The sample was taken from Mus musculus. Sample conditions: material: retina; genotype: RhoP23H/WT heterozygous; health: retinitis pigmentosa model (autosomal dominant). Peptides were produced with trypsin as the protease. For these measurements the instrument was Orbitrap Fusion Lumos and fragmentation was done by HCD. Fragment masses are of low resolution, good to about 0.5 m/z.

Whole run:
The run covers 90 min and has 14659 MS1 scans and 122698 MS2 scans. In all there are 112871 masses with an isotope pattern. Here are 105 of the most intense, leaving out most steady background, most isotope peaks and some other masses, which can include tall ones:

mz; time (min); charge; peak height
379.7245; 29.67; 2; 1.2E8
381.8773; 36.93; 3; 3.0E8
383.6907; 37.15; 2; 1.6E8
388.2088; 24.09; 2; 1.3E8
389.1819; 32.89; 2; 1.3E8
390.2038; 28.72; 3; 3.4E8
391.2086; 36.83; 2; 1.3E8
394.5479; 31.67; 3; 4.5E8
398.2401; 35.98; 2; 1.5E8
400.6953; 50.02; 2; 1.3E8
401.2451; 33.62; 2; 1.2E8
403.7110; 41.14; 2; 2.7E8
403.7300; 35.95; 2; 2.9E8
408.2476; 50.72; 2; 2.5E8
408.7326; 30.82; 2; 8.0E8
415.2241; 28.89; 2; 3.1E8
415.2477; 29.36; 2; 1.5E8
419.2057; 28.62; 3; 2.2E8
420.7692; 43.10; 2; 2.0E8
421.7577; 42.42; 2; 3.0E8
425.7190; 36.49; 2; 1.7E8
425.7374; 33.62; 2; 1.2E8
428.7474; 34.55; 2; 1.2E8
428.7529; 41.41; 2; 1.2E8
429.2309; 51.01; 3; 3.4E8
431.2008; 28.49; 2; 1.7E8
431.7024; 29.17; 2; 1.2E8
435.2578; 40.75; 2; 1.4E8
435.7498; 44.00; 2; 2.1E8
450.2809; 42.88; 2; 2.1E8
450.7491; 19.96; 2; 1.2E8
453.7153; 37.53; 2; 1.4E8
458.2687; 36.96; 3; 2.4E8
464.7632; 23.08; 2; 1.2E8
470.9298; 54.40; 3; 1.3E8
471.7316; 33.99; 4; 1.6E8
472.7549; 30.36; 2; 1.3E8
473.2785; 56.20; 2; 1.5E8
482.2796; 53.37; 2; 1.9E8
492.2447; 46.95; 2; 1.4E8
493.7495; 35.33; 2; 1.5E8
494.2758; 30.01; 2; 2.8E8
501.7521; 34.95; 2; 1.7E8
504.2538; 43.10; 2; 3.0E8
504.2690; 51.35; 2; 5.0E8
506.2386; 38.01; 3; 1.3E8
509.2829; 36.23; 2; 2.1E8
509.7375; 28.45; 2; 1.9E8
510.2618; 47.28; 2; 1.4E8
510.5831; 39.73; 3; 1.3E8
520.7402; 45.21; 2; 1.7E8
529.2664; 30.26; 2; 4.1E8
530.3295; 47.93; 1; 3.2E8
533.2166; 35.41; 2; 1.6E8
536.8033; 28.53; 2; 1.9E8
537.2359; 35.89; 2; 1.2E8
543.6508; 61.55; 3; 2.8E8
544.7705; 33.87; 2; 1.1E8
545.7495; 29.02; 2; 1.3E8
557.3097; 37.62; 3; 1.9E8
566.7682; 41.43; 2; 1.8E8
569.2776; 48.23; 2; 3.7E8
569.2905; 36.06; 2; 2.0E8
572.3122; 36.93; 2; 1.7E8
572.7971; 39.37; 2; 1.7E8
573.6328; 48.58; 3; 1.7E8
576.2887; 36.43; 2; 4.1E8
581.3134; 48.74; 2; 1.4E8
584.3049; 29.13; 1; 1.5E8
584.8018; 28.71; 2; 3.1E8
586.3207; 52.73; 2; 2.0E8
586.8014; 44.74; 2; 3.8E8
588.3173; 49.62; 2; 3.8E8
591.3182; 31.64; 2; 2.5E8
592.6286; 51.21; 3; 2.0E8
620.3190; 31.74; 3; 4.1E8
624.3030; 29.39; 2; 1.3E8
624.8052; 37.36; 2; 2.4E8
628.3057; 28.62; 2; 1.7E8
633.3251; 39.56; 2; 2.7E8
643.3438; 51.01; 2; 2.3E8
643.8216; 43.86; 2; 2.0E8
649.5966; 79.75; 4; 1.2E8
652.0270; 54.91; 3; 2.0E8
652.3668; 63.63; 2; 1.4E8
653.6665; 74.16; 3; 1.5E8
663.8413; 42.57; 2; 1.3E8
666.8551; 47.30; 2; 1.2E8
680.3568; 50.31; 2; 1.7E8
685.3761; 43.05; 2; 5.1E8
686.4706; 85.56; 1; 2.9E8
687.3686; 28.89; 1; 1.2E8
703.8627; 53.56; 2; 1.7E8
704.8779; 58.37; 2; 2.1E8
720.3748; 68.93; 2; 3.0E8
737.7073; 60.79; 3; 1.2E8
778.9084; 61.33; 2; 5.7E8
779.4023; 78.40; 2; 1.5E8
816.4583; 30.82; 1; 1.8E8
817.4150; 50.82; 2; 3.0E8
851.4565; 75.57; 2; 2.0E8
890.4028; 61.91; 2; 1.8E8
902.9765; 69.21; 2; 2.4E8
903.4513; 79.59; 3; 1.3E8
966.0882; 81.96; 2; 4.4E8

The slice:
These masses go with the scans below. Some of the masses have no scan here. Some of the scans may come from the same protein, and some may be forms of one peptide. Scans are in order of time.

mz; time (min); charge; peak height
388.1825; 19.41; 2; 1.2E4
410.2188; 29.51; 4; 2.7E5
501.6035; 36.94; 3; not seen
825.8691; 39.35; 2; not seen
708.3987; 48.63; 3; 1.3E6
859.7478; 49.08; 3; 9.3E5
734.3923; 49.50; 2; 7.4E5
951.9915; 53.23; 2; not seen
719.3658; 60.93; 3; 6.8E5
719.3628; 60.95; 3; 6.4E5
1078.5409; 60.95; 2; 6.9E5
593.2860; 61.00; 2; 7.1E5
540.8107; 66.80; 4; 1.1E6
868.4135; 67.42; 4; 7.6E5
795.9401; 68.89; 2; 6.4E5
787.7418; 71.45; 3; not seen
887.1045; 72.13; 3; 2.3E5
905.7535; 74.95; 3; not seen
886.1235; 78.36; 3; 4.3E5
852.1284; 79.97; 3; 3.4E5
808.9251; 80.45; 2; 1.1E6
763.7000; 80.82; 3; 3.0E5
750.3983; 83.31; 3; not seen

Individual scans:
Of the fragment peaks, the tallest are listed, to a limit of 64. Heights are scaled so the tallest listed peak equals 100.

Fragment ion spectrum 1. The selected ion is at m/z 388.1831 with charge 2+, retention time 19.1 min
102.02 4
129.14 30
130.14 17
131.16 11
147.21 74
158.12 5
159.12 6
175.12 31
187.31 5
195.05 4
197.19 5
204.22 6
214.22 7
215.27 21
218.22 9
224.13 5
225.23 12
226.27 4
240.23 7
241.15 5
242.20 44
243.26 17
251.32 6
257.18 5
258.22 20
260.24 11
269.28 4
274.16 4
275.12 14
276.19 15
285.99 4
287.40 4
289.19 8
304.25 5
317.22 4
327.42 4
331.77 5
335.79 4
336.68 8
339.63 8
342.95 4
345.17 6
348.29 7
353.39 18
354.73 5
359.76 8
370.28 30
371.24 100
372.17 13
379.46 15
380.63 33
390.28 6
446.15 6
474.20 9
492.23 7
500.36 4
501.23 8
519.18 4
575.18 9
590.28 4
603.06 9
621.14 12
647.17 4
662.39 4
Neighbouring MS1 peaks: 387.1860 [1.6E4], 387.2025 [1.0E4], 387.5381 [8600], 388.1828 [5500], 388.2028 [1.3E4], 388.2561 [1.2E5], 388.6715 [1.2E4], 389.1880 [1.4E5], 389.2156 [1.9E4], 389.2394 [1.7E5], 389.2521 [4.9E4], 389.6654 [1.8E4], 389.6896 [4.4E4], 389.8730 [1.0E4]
Proposed peptides:
- GAGAGGEEK	very strong
Source protein: Forkhead box protein G1 (Foxg1, Q60987)
Peaks accounted for: [(147.21, "y1"), (276.19, "y2"), (260.24, "y5(2+)"), (590.28, "y6"), (359.76, "y8(2+)"), (129.14, "b2"), (257.18, "b4"), (371.24, "b6"), (500.36, "b7"), (258.22, "y2-18"), (501.23, "y5-18"), (158.12, "a3"), (379.46, "parent-18(2+)"), (372.17, "b6 iso1")]

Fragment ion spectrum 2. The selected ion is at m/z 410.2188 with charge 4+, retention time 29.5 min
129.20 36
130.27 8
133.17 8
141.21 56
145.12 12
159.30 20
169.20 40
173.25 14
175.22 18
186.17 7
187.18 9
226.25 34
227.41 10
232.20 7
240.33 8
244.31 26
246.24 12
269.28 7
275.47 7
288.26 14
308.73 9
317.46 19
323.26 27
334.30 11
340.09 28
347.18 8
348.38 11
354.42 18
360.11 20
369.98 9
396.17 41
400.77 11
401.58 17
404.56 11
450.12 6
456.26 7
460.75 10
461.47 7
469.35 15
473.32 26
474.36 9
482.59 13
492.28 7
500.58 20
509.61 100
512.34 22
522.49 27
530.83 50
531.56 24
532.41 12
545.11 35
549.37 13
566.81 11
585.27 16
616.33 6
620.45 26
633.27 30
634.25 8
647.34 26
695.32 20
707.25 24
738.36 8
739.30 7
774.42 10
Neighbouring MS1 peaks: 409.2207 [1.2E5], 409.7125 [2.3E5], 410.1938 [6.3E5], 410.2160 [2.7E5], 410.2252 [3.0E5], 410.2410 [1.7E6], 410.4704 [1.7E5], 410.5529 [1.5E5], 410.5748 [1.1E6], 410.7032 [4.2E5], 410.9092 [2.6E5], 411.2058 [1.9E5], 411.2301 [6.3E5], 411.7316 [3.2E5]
Proposed peptides:
- ASEMITTLAVESASVK via the M+1 peak	very strong
Source protein: A-kinase anchor protein 12 (Akap12, Q9WTQ5)
Peaks accounted for: [(246.24, "y2"), (620.45, "y6"), (396.17, "y8(2+)"), (159.30, "b2"), (288.26, "b3"), (633.27, "b6"), (509.61, "b10(2+)"), (129.20, "y1-18"), (473.32, "y5-18"), (141.21, "b2-18"), (474.36, "y5-18 iso1"), (634.25, "b6 iso1")]

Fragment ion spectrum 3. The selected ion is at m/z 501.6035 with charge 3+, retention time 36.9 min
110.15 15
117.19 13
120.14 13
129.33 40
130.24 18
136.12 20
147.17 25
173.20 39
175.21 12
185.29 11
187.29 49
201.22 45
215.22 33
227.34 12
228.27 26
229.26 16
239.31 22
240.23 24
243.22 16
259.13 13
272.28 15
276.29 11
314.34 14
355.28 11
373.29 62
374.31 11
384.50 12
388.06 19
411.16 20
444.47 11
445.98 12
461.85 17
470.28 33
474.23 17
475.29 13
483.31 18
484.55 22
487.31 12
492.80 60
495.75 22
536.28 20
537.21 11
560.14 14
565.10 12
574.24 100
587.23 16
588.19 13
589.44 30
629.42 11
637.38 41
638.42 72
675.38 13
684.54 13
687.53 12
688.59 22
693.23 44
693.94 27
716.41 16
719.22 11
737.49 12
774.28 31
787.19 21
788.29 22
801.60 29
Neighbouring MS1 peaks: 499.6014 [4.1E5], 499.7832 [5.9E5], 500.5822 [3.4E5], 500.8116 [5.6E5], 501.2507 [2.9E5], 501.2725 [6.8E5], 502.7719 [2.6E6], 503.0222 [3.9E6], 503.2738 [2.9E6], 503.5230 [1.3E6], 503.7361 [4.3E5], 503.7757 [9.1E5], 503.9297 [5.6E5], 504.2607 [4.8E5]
Proposed peptides:
- QVQMQSQLWKAR	very strong
Source protein: protein kinase C (Prkca, Q3TQ39)
Peaks accounted for: [(175.21, "y1"), (560.14, "y4"), (801.60, "y6"), (574.24, "y9(2+)"), (638.42, "y10(2+)"), (487.31, "b4"), (228.27, "b2 or y2-18"), (629.42, "b10(2+) or y10-18(2+)"), (495.75, "parent-18(3+)")]

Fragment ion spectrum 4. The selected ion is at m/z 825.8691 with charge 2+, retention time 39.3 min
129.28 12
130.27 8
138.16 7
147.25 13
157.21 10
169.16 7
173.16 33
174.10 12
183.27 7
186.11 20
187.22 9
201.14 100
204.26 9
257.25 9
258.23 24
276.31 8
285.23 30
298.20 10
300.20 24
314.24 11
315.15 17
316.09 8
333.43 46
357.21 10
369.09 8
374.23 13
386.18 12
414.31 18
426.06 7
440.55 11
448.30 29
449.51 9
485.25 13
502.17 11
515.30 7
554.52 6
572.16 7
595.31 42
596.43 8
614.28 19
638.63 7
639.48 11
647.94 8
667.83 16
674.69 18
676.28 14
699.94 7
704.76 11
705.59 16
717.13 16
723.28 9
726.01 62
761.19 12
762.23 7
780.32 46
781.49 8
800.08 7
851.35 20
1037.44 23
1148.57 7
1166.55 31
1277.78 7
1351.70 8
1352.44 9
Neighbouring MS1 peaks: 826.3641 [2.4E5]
Proposed peptides:
- AEVGQEGEAGQFDGEK	very strong
Source protein: A-kinase anchor protein 12 (Akap12, Q9WTQ5)
Peaks accounted for: [(147.25, "y1"), (276.31, "y2"), (333.43, "y3"), (448.30, "y4"), (595.31, "y5"), (723.28, "y6"), (780.32, "y7"), (851.35, "y8"), (1037.44, "y10"), (1166.55, "y11"), (647.94, "y12(2+)"), (1351.70, "y13"), (676.28, "y13(2+)"), (726.01, "y14(2+)"), (201.14, "b2"), (300.20, "b3"), (357.21, "b4"), (485.25, "b5"), (614.28, "b6"), (258.23, "y2-18"), (315.15, "y3-18"), (1148.57, "y11-18"), (183.27, "b2-18"), (173.16, "a2"), (596.43, "y5 iso1"), (781.49, "y7 iso1")]

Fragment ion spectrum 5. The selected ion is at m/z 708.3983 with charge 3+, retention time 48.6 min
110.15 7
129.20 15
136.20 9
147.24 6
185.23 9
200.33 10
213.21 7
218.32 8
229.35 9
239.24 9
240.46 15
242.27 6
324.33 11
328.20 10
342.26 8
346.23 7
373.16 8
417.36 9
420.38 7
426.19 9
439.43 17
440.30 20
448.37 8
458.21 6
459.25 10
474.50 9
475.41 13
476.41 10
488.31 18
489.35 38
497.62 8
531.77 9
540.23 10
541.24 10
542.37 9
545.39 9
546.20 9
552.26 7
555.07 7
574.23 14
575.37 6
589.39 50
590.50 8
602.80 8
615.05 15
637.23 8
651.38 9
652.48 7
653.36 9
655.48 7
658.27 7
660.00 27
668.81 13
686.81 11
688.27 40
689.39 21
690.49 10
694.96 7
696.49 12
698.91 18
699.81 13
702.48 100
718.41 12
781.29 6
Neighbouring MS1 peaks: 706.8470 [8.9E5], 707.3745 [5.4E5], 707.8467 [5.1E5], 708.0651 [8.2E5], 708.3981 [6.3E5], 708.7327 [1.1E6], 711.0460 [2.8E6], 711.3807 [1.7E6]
Proposed peptides:
- QKYPHLQVIGGNVVTAAQAK via the M+1 peak	weak
- QKYPHLQVIGGN[Deamidated]VVTAAQAK	very weak
- QKYPHLQ[Deamidated]VIGGNVVTAAQAK	very weak
Source protein: Inosine-5'-monophosphate dehydrogenase 1 (Impdh1, P50096)
Fragments explained for the leading candidate: [(147.24, "y1"), (218.32, "y2"), (346.23, "y3"), (417.36, "y4"), (488.31, "y5"), (589.39, "y6"), (688.27, "y7"), (420.38, "b3"), (448.37, "b7(2+)"), (239.24, "b2-18"), (637.23, "b5-17"), (129.20, "b2(2+) or y1-18"), (702.48, "parent-18(3+)"), (110.15, "H immonium"), (136.20, "Y immonium"), (590.50, "y6 iso1"), (689.39, "y7 iso1")]

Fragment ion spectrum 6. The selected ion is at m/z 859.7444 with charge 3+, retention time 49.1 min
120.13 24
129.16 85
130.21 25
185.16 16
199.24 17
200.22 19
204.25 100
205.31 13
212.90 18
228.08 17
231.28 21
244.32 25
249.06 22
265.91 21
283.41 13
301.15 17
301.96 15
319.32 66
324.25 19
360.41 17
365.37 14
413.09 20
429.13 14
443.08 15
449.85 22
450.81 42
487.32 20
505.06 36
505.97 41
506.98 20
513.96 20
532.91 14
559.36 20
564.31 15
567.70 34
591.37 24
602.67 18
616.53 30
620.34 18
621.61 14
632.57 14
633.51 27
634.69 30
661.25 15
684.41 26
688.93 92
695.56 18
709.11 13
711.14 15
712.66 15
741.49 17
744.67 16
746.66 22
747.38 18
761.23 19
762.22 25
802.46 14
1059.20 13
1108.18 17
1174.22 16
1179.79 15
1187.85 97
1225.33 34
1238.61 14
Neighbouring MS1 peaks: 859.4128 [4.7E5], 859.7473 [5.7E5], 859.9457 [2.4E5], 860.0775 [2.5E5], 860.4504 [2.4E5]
Proposed peptides:
- KTETVC[Carbamidomethyl]TFQDGALVQHQQWDGK via the M+1 peak	very weak
- KTETVC[Carbamidomethyl]TFQDGALVQ[Deamidated]HQQWDGK	very weak
- KTETVC[Carbamidomethyl]TFQ[Deamidated]DGALVQHQQWDGK	very weak
- KTETVC[Carbamidomethyl]TFQDGALVQHQ[Deamidated]QWDGK	very weak
Source protein: Fatty acid-binding protein 5 (Fabp5, Q05816)
Fragments explained for the leading candidate: [(204.25, "y2"), (319.32, "y3"), (505.06, "y4"), (633.51, "y5"), (449.85, "y7(2+)"), (513.96, "y8(2+)"), (1238.61, "y10"), (741.49, "y13(2+)"), (1059.20, "y18(2+)"), (1174.22, "y20(2+)"), (559.36, "b5"), (360.41, "b6(2+)"), (634.69, "b11(2+)"), (129.16, "y1-18"), (487.32, "y4-18"), (802.46, "b7-18"), (120.13, "F immonium")]

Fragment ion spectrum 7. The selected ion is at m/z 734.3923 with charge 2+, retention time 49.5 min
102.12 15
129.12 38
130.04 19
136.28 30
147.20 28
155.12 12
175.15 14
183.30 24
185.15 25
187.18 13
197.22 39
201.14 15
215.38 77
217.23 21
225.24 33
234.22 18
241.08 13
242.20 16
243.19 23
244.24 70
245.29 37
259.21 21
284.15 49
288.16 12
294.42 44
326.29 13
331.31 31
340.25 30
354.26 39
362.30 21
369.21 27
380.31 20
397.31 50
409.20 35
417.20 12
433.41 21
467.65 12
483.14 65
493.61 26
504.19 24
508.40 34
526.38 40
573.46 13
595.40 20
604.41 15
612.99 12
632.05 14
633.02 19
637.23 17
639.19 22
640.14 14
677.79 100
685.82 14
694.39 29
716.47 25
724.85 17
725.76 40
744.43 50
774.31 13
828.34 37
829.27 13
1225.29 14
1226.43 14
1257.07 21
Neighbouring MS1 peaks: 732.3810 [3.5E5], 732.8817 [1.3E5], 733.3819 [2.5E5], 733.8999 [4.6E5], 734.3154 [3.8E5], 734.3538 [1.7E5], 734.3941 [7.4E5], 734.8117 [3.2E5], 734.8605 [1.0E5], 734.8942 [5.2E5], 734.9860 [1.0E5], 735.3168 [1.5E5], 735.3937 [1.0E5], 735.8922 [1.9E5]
Proposed peptides:
- LPGELEPVQAAQSK via the M+1 peak	weak
- LPGELEPVQ[Deamidated]AAQSK	very weak
Source protein: Eukaryotic translation initiation factor 3 subunit G (Eif3g, Q9Z1D1), if the peptide is right
Fragments explained for the leading candidate: [(147.20, "y1"), (234.22, "y2"), (362.30, "y3"), (433.41, "y4"), (504.19, "y5"), (828.34, "y8"), (677.79, "y13(2+)"), (397.31, "b4"), (639.19, "b6"), (129.12, "y1-18"), (217.23, "y2-17"), (183.30, "a2"), (369.21, "a4"), (724.85, "parent-18(2+)"), (725.76, "parent-17(2+)"), (829.27, "y8 iso1")]

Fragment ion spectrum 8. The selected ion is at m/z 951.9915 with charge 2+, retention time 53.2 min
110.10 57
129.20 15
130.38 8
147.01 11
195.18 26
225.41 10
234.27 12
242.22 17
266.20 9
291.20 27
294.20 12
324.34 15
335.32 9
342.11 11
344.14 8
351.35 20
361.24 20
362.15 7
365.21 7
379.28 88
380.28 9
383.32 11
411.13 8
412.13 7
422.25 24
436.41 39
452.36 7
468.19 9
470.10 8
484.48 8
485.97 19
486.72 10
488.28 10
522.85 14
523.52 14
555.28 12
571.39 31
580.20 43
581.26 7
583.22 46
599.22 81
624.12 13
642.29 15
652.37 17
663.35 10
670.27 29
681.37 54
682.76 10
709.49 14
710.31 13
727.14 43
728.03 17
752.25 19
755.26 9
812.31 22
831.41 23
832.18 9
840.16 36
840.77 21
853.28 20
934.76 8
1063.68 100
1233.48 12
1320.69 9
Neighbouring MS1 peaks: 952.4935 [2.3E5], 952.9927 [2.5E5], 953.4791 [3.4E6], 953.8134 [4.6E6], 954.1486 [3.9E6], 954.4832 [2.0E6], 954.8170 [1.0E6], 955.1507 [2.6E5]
Proposed peptides:
- IQHGFSGIPITATGTMGSK	very strong
Source protein: Inosine-5'-monophosphate dehydrogenase 1 (Impdh1, P50096)
Peaks accounted for: [(147.01, "y1"), (234.27, "y2"), (291.20, "y3"), (422.25, "y4"), (580.20, "y6"), (681.37, "y7"), (752.25, "y8"), (853.28, "y9"), (1063.68, "y11"), (1233.48, "y13"), (1320.69, "y14"), (831.41, "y17(2+)"), (242.22, "b2"), (379.28, "b3"), (436.41, "b4"), (583.22, "b5"), (670.27, "b6"), (727.14, "b7"), (129.20, "y1-18"), (663.35, "y7-18"), (361.24, "b3-18"), (652.37, "b6-18"), (709.49, "b7-18"), (351.35, "a3"), (555.28, "a5"), (642.29, "a6"), (523.52, "y5 or y11-18(2+)"), (110.10, "H immonium"), (380.28, "b3 iso1"), (581.26, "y6 iso1"), (728.03, "b7 iso1")]

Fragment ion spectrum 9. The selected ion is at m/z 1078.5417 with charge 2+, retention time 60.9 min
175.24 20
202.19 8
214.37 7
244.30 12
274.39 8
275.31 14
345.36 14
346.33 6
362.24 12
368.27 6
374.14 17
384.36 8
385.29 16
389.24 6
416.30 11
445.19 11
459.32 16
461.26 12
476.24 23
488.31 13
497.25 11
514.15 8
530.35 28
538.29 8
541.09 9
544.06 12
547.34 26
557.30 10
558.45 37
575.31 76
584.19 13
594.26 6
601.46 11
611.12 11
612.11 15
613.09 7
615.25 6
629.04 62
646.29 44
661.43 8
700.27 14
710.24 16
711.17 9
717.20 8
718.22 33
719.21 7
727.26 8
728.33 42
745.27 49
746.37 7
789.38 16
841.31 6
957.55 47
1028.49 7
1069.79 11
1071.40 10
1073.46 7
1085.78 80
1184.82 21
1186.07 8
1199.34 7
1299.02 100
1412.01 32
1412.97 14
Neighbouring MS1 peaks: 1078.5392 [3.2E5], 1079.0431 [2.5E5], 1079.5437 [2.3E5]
Proposed peptides:
- SNC[Carbamidomethyl]NVAVINVGAPAAGMNAAVR	very strong
Source protein: ATP-dependent 6-phosphofructokinase, platelet type (Pfkp, Q9WUA3)
Peaks accounted for: [(175.24, "y1"), (274.39, "y2"), (345.36, "y3"), (416.30, "y4"), (530.35, "y5"), (661.43, "y6"), (718.22, "y7"), (789.38, "y8"), (957.55, "y10"), (1028.49, "y11"), (1085.78, "y12"), (1184.82, "y13"), (1299.02, "y14"), (1412.01, "y15"), (202.19, "b2"), (362.24, "b3"), (476.24, "b4"), (575.31, "b5"), (646.29, "b6"), (745.27, "b7"), (1071.40, "b10"), (459.32, "b4-17"), (557.30, "b5-18"), (558.45, "b5-17"), (727.26, "b7-18"), (728.33, "b7-17"), (547.34, "a5"), (1069.79, "parent-18(2+)"), (719.21, "y7 iso1"), (746.37, "b7 iso1"), (1412.97, "y15 iso1")]

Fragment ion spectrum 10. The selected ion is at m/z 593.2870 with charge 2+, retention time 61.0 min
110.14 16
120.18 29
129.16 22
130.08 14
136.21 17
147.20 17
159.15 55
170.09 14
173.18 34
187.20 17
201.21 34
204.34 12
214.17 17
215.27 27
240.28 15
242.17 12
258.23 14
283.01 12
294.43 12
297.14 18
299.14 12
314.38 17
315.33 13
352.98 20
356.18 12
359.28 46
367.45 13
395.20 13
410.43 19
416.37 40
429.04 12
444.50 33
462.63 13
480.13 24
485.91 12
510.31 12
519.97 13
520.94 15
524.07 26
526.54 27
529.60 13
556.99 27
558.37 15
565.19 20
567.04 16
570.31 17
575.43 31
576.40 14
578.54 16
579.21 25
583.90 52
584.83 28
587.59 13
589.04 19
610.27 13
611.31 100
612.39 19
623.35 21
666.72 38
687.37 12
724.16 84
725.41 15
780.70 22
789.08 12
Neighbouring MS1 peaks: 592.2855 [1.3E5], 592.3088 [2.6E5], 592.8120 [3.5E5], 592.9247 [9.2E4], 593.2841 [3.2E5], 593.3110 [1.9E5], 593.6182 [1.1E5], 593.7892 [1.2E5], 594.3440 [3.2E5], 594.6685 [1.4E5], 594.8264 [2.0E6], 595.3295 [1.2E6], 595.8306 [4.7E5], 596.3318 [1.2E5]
Proposed peptides:
- EQGFLSYWR	strong
Source protein: ADP/ATP translocase 4 (Slc25a31, Q3V132)
Peaks accounted for: [(524.07, "y3"), (611.31, "y4"), (724.16, "y5"), (258.23, "b2"), (575.43, "b5"), (583.90, "parent-18(2+)"), (120.18, "F immonium"), (159.15, "W immonium"), (576.40, "b5 iso1"), (612.39, "y4 iso1")]

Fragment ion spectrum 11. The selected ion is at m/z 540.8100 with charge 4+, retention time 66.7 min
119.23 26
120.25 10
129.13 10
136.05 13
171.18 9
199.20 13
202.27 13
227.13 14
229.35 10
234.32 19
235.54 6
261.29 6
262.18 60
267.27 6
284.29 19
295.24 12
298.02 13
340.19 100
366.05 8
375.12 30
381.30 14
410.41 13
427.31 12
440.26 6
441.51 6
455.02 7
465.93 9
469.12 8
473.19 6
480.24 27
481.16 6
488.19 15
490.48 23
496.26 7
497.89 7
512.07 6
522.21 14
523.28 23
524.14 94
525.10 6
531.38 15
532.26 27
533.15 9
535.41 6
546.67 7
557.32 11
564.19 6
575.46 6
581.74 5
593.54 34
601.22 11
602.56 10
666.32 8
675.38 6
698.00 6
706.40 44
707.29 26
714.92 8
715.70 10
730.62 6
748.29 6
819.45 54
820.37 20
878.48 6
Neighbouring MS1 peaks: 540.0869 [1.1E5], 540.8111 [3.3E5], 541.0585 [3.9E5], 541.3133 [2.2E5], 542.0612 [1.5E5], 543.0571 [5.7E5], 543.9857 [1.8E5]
Proposed peptides: no reliable match

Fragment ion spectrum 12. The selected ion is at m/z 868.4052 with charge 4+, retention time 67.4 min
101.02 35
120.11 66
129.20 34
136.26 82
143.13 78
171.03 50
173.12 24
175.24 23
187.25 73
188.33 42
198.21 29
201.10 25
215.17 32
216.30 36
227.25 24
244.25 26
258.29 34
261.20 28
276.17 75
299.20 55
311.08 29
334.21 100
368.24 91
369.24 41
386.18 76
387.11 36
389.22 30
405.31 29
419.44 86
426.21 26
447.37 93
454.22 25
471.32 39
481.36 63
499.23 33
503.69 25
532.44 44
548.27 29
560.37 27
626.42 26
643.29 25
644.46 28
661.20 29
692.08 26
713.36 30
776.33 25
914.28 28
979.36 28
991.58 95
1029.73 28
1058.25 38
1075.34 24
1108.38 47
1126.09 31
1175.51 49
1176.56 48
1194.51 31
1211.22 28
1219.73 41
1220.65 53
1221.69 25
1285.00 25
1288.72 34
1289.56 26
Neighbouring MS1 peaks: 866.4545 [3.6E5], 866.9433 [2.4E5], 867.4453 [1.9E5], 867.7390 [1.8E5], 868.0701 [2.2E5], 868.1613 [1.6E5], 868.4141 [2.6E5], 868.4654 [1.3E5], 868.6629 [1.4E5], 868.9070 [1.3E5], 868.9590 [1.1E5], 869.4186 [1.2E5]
Proposed peptides:
- GLQSIFQEQ[Deamidated]GMTESVHTWQDHGYLATYTNK	very weak
- GLQSIFQ[Deamidated]EQGMTESVHTWQDHGYLATYTNK	very weak
- GLQSIFQEQGMTESVHTWQDHGYLATYTNK via the M+1 peak	very weak
- GLQSIFQEQGMTESVHTWQ[Deamidated]DHGYLATYTNK	very weak
Source protein: Spermine synthase (Sms, P97355)
Fragments explained for the leading candidate: [(261.20, "y2"), (626.42, "y5"), (1075.34, "y18(2+)"), (1126.09, "y19(2+)"), (1285.00, "y22(2+)"), (991.58, "y25(3+)"), (1058.25, "y27(3+)"), (171.03, "b2"), (299.20, "b3"), (386.18, "b4"), (499.23, "b5"), (129.20, "y1-18"), (244.25, "y2-17"), (1211.22, "y21-18(2+)"), (368.24, "b4-18"), (143.13, "a2"), (120.11, "F immonium"), (136.26, "Y immonium")]

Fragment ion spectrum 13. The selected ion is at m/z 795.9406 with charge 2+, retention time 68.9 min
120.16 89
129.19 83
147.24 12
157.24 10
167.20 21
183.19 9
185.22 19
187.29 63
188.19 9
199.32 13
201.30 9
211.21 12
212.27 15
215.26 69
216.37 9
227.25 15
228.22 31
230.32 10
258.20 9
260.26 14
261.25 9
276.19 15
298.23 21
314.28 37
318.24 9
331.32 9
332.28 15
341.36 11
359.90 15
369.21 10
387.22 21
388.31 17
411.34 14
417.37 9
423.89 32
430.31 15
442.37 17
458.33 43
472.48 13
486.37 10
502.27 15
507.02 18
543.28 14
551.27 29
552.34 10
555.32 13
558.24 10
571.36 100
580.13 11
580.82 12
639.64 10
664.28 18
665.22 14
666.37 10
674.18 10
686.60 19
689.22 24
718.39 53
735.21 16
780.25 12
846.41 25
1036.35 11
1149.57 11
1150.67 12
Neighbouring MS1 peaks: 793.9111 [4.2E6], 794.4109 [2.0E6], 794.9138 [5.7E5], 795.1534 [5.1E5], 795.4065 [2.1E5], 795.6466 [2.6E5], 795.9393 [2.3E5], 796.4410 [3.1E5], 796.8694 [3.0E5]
Proposed peptides:
- TIVQLENEIYQIK	very strong
Source protein: Pre-mRNA-splicing factor SPF27 (Bcas2, Q9D287)
Peaks accounted for: [(147.24, "y1"), (260.26, "y2"), (551.27, "y4"), (664.28, "y5"), (1149.57, "y9"), (639.64, "y10(2+)"), (689.22, "y11(2+)"), (215.26, "b2"), (314.28, "b3"), (442.37, "b4"), (555.32, "b5"), (129.19, "y1-18"), (187.29, "a2"), (552.34, "y4 iso1")]

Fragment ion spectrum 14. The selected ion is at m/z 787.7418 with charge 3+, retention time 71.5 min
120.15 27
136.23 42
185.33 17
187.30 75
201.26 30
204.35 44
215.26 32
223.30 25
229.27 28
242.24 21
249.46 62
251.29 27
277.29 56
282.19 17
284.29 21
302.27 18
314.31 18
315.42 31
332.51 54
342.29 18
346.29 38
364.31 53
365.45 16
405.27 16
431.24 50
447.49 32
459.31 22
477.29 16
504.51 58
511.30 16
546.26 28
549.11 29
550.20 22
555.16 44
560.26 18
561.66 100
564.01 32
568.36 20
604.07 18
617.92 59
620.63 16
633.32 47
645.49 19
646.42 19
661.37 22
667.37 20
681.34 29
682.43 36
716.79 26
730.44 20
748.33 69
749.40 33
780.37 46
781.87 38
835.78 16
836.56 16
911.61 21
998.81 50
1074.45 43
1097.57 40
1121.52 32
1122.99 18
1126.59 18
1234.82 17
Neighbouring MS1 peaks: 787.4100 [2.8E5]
Proposed peptides:
- IYPHGLVLLDLQSYDSDVQGK via the M+1 peak	strong
- IYPHGLVLLDLQ[Deamidated]SYDSDVQGK	very weak
Source protein: Spermine synthase (Sms, P97355)
Fragments explained for the leading candidate: [(204.35, "y2"), (431.24, "y4"), (546.26, "y5"), (633.32, "y6"), (748.33, "y7"), (911.61, "y8"), (1126.59, "y10"), (564.01, "y10(2+)"), (620.63, "y11(2+)"), (277.29, "b2"), (511.30, "b4"), (568.36, "b5"), (681.34, "b6"), (780.37, "b7"), (447.49, "b8(2+)"), (1121.52, "b10"), (561.66, "b10(2+)"), (1234.82, "b11"), (617.92, "b11(2+)"), (346.29, "a3"), (136.23, "Y immonium"), (749.40, "y7 iso1")]

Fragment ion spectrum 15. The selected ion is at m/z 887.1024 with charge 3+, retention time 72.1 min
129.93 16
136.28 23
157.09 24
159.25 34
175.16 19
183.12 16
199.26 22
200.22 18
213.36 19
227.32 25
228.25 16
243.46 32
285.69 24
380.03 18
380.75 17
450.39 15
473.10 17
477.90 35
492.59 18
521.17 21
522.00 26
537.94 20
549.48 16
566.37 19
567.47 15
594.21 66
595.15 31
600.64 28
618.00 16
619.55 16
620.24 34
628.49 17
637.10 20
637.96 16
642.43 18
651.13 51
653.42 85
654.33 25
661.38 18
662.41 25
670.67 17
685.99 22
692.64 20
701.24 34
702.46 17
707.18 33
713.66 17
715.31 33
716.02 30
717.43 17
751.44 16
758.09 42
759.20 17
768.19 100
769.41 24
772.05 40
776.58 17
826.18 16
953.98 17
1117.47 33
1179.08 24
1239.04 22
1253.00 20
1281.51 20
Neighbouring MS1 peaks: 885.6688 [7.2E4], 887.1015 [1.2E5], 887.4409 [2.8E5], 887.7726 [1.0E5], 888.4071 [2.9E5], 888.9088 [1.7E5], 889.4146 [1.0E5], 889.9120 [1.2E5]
Proposed peptides:
- GIIQHAPNLENIELYWNSYNN[Deamidated]R	weak
- GIIQHAPNLENIELYWN[Deamidated]SYNNR	weak
- GIIQHAPNLENIELYWNSYN[Deamidated]NR	very weak
Source protein: Protein NDRG2 (Ndrg2, Q9QYG0)
Fragments explained for the leading candidate: [(175.16, "y1"), (768.19, "y6"), (477.90, "y7(2+)"), (1117.47, "y8"), (620.24, "b6"), (717.43, "b7"), (594.21, "b11(2+)"), (651.13, "b12(2+)"), (715.31, "b13(2+)"), (772.05, "b14(2+)"), (157.09, "y1-18"), (136.28, "Y immonium"), (159.25, "W immonium")]

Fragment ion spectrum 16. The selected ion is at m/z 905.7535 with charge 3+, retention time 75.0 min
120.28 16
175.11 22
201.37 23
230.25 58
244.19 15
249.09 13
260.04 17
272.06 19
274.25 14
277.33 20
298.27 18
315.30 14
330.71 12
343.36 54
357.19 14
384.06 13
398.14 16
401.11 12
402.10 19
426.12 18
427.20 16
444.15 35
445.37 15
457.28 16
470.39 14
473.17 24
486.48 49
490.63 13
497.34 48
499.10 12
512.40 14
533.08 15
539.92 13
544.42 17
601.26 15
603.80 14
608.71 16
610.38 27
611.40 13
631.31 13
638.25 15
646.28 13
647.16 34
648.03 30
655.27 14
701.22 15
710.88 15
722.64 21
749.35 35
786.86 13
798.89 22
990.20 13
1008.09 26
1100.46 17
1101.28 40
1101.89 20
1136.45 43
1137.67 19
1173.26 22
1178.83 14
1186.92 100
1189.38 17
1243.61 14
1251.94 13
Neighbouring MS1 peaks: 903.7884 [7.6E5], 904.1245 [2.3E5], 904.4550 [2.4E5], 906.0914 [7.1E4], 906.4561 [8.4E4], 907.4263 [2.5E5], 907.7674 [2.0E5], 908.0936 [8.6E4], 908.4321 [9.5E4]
Proposed peptides:
- NDITAWQEC[Carbamidomethyl]VNNSMAQLEHQAVR via the M+1 peak	weak
- NDITAWQ[Deamidated]EC[Carbamidomethyl]VNNSMAQLEHQAVR	very weak
Source protein: Pre-mRNA-splicing factor SPF27 (Bcas2, Q9D287), if the peptide is right
Fragments explained for the leading candidate: [(175.11, "y1"), (274.25, "y2"), (473.17, "y4"), (610.38, "y5"), (749.35, "y13(2+)"), (798.89, "y14(2+)"), (533.08, "y14(3+)"), (1136.45, "y19(2+)"), (1186.92, "y20(2+)"), (230.25, "b2"), (343.36, "b3"), (444.15, "b4"), (701.22, "b6"), (426.12, "b4-18"), (497.34, "b5-18"), (315.30, "a3"), (1100.46, "b9-18 or y18(2+)"), (611.40, "y5 iso1")]

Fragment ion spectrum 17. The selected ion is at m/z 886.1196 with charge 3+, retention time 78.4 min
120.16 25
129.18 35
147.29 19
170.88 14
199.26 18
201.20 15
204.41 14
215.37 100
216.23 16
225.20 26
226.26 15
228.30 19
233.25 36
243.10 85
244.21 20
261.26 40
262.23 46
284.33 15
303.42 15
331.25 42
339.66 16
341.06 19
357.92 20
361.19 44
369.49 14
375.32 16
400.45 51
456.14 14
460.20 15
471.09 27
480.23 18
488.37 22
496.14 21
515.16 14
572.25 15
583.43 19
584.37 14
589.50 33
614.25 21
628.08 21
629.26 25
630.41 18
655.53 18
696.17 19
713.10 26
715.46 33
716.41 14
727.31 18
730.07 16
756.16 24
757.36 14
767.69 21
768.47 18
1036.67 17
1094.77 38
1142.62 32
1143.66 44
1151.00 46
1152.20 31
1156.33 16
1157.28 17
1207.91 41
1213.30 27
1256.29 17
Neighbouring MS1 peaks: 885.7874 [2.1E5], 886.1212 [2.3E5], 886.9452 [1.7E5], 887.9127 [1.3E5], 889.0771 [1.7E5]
Proposed peptides:
- ELINNELSHFLEEIKEQ[Deamidated]EVVDK	weak
- ELIN[Deamidated]NELSHFLEEIKEQEVVDK	very weak
- ELINNELSHFLEEIKEQEVVDK via the M+1 peak	very weak
- ELINN[Deamidated]ELSHFLEEIKEQEVVDK	very weak
Source protein: Protein S100-B (S100b, P50114)
Fragments explained for the leading candidate: [(147.29, "y1"), (262.23, "y2"), (361.19, "y3"), (460.20, "y4"), (589.50, "y5"), (488.37, "y8(2+)"), (1151.00, "y19(2+)"), (1207.91, "y20(2+)"), (243.10, "b2"), (129.18, "y1-18"), (572.25, "y5-17"), (225.20, "b2-18"), (215.37, "a2"), (120.16, "F immonium")]

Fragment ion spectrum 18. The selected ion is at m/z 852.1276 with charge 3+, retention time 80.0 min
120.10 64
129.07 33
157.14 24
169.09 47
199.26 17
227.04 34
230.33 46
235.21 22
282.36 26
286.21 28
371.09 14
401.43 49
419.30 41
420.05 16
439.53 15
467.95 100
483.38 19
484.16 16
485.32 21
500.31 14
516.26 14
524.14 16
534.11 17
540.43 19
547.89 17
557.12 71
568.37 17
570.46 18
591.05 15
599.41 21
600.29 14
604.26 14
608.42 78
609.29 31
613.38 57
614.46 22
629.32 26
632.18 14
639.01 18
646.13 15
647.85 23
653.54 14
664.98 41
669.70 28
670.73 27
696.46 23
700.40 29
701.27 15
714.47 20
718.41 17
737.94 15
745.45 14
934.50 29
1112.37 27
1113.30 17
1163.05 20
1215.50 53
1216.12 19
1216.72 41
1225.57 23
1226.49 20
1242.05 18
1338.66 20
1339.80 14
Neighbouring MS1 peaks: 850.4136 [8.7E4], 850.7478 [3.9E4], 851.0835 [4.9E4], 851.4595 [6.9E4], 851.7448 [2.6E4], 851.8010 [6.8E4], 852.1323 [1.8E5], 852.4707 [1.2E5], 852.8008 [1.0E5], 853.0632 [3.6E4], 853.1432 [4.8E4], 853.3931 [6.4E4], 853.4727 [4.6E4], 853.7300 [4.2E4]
Proposed peptides:
- KGSQEC[Carbamidomethyl]FQFILPALPHAIDLLR via the M+1 peak	strong
Source protein: Gephyrin (Gphn, Q8BUV3)
Peaks accounted for: [(401.43, "y3"), (516.26, "y4"), (629.32, "y5"), (700.40, "y6"), (934.50, "y8"), (467.95, "y8(2+)"), (1215.50, "y11"), (608.42, "y11(2+)"), (664.98, "y12(2+)"), (483.38, "b8(2+)"), (1112.37, "b9"), (557.12, "b9(2+)"), (1225.57, "b10"), (613.38, "b10(2+)"), (1338.66, "b11"), (157.14, "y1-18"), (169.09, "b2-17"), (419.30, "b7(2+) or y7(2+)"), (120.10, "F immonium"), (701.27, "y6 iso1"), (1113.30, "b9 iso1"), (1226.49, "b10 iso1"), (1339.80, "b11 iso1")]

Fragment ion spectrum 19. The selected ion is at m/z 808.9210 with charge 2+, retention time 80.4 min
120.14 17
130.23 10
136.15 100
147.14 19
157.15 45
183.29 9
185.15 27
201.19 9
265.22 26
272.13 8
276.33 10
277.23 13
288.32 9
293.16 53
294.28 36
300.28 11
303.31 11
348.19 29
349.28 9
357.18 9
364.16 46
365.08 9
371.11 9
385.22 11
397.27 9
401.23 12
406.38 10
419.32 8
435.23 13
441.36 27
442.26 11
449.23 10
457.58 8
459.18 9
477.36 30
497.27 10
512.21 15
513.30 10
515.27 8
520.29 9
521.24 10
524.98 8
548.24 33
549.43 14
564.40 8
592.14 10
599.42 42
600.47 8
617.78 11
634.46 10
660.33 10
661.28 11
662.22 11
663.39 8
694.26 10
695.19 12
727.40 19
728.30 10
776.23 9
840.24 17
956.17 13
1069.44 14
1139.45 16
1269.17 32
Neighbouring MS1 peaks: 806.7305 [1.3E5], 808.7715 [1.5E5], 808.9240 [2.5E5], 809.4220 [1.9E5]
Proposed peptides:
- ALYEALDLQSAFFK via the M+1 peak	moderate
- ALYEALDLQ[Deamidated]SAFFK	very weak
Source protein: Farnesyl pyrophosphate synthase (Fdps, Q920E5)
Fragments explained for the leading candidate: [(147.14, "y1"), (441.36, "y3"), (512.21, "y4"), (599.42, "y5"), (727.40, "y6"), (840.24, "y7"), (1139.45, "y10"), (185.15, "b2"), (348.19, "b3"), (477.36, "b4"), (548.24, "b5"), (661.28, "b6"), (776.23, "b7"), (277.23, "y2-17"), (459.18, "b4-18"), (157.15, "a2"), (449.23, "a4"), (520.29, "a5"), (120.14, "F immonium"), (136.15, "Y immonium"), (442.26, "y3 iso1"), (549.43, "b5 iso1"), (600.47, "y5 iso1"), (728.30, "y6 iso1")]

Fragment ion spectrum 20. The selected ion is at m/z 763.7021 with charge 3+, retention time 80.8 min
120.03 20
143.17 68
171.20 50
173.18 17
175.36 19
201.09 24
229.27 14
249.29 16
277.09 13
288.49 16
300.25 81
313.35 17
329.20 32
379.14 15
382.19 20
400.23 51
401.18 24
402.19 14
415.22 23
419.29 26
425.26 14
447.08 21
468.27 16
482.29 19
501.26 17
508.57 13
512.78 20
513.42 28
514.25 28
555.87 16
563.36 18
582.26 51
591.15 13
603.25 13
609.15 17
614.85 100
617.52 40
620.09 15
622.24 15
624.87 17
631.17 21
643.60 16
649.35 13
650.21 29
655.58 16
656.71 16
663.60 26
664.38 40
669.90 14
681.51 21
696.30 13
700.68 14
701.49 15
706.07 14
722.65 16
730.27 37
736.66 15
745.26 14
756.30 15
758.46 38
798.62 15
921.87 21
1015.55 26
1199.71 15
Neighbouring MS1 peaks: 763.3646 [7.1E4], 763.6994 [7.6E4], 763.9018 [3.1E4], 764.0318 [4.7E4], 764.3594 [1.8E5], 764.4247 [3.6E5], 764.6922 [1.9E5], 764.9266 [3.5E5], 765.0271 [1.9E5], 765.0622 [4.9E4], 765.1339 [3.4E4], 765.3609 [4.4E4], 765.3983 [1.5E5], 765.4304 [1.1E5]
Proposed peptides:
- AAEEARGSETLGGGGGGAAGTREAR via the M+1 peak	very weak
- GAIC[Carbamidomethyl]VFPQNEDNPFWIPER	very weak
Source protein: Sodium- and chloride-dependent GABA transporter 3 (Slc6a11, P31650), if the peptide is right
Fragments explained for the leading candidate: [(175.36, "y1"), (143.17, "b2"), (700.68, "b16(2+)"), (514.25, "y4-17")]

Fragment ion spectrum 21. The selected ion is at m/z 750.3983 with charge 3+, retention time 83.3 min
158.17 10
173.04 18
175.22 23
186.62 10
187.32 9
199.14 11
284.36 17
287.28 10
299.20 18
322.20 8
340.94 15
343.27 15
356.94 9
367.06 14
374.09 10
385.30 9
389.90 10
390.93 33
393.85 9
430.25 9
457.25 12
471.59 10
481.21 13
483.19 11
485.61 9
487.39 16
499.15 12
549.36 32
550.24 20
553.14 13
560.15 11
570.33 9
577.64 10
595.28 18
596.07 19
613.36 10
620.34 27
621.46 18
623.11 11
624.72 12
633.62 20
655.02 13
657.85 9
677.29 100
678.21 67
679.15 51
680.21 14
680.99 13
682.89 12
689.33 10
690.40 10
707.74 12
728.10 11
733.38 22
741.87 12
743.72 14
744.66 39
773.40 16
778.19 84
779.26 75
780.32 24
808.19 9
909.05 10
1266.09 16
Proposed peptides:
- LGITNLC[Carbamidomethyl]VIGGDGSLTGANLFR via the M+1 peak	moderate
- LGITN[Deamidated]LC[Carbamidomethyl]VIGGDGSLTGANLFR	very weak
Source protein: ATP-dependent 6-phosphofructokinase, platelet type (Pfkp, Q9WUA3)
Fragments explained for the leading candidate: [(175.22, "y1"), (322.20, "y2"), (549.36, "y4"), (620.34, "y5"), (677.29, "y6"), (778.19, "y7"), (389.90, "y7(2+)"), (689.33, "y14(2+)"), (284.36, "b3"), (385.30, "b4"), (499.15, "b5"), (158.17, "y1-17"), (481.21, "b5-18"), (595.28, "b6-17 or y12-18(2+)")]

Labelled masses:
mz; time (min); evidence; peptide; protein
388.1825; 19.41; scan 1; GAGAGGEEK; Foxg1
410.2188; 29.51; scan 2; ASEMITTLAVESASVK via the M+1 peak; Akap12
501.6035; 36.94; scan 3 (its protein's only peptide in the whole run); QVQMQSQLWKAR; Prkca (rests on one peptide)
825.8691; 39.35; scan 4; AEVGQEGEAGQFDGEK; Akap12
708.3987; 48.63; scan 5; QKYPHLQVIGGNVVTAAQAK via the M+1 peak (modification uncertain); Impdh1
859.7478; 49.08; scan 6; KTETVC[Carbamidomethyl]TFQDGALVQHQQWDGK via the M+1 peak (modification uncertain); Fabp5
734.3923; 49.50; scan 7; LPGELEPVQAAQSK via the M+1 peak (uncertain); Eif3g, if the peptide is right
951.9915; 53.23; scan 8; IQHGFSGIPITATGTMGSK; Impdh1
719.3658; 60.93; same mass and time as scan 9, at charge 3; SNC[Carbamidomethyl]NVAVINVGAPAAGMNAAVR; Pfkp
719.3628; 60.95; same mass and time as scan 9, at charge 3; SNC[Carbamidomethyl]NVAVINVGAPAAGMNAAVR; Pfkp
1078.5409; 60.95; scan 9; SNC[Carbamidomethyl]NVAVINVGAPAAGMNAAVR; Pfkp
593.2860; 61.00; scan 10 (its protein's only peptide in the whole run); EQGFLSYWR; Slc25a31 (rests on one peptide)
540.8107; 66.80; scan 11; unknown; -
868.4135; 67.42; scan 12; GLQSIFQEQ[Deamidated]GMTESVHTWQDHGYLATYTNK (modification uncertain); Sms
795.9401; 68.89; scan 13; TIVQLENEIYQIK; Bcas2
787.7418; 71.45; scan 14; IYPHGLVLLDLQSYDSDVQGK via the M+1 peak; Sms
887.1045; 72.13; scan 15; GIIQHAPNLENIELYWNSYNN[Deamidated]R (site uncertain); Ndrg2
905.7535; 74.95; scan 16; NDITAWQEC[Carbamidomethyl]VNNSMAQLEHQAVR via the M+1 peak (only a guess); Bcas2, if the peptide is right
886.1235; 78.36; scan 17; ELINNELSHFLEEIKEQ[Deamidated]EVVDK (modification uncertain); S100b
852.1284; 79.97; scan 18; KGSQEC[Carbamidomethyl]FQFILPALPHAIDLLR via the M+1 peak; Gphn
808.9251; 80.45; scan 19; ALYEALDLQSAFFK via the M+1 peak (uncertain); Fdps
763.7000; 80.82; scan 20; AAEEARGSETLGGGGGGAAGTREAR via the M+1 peak (only a guess); Slc6a11, if the peptide is right
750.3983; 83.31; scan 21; LGITNLC[Carbamidomethyl]VIGGDGSLTGANLFR via the M+1 peak (modification uncertain); Pfkp

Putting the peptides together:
- Scans 2 and 4: 2 peptides of A-kinase anchor protein 12 (Akap12, Q9WTQ5). These scans cover residues 1227-1242 and 1589-1604 of its 1684 residues.
- Scans 5 and 8: 2 peptides of Inosine-5'-monophosphate dehydrogenase 1 (Impdh1, P50096). These scans cover residues 135-153 and 292-311 of its 514 residues.
- Scans 9 and 21: 2 peptides of ATP-dependent 6-phosphofructokinase, platelet type (Pfkp, Q9WUA3). These scans cover residues 116-137 and 408-429 of its 784 residues.
- Scans 12 and 14: 2 peptides of Spermine synthase (Sms, P97355). These scans cover residues 25-54 and 63-83 of its 366 residues.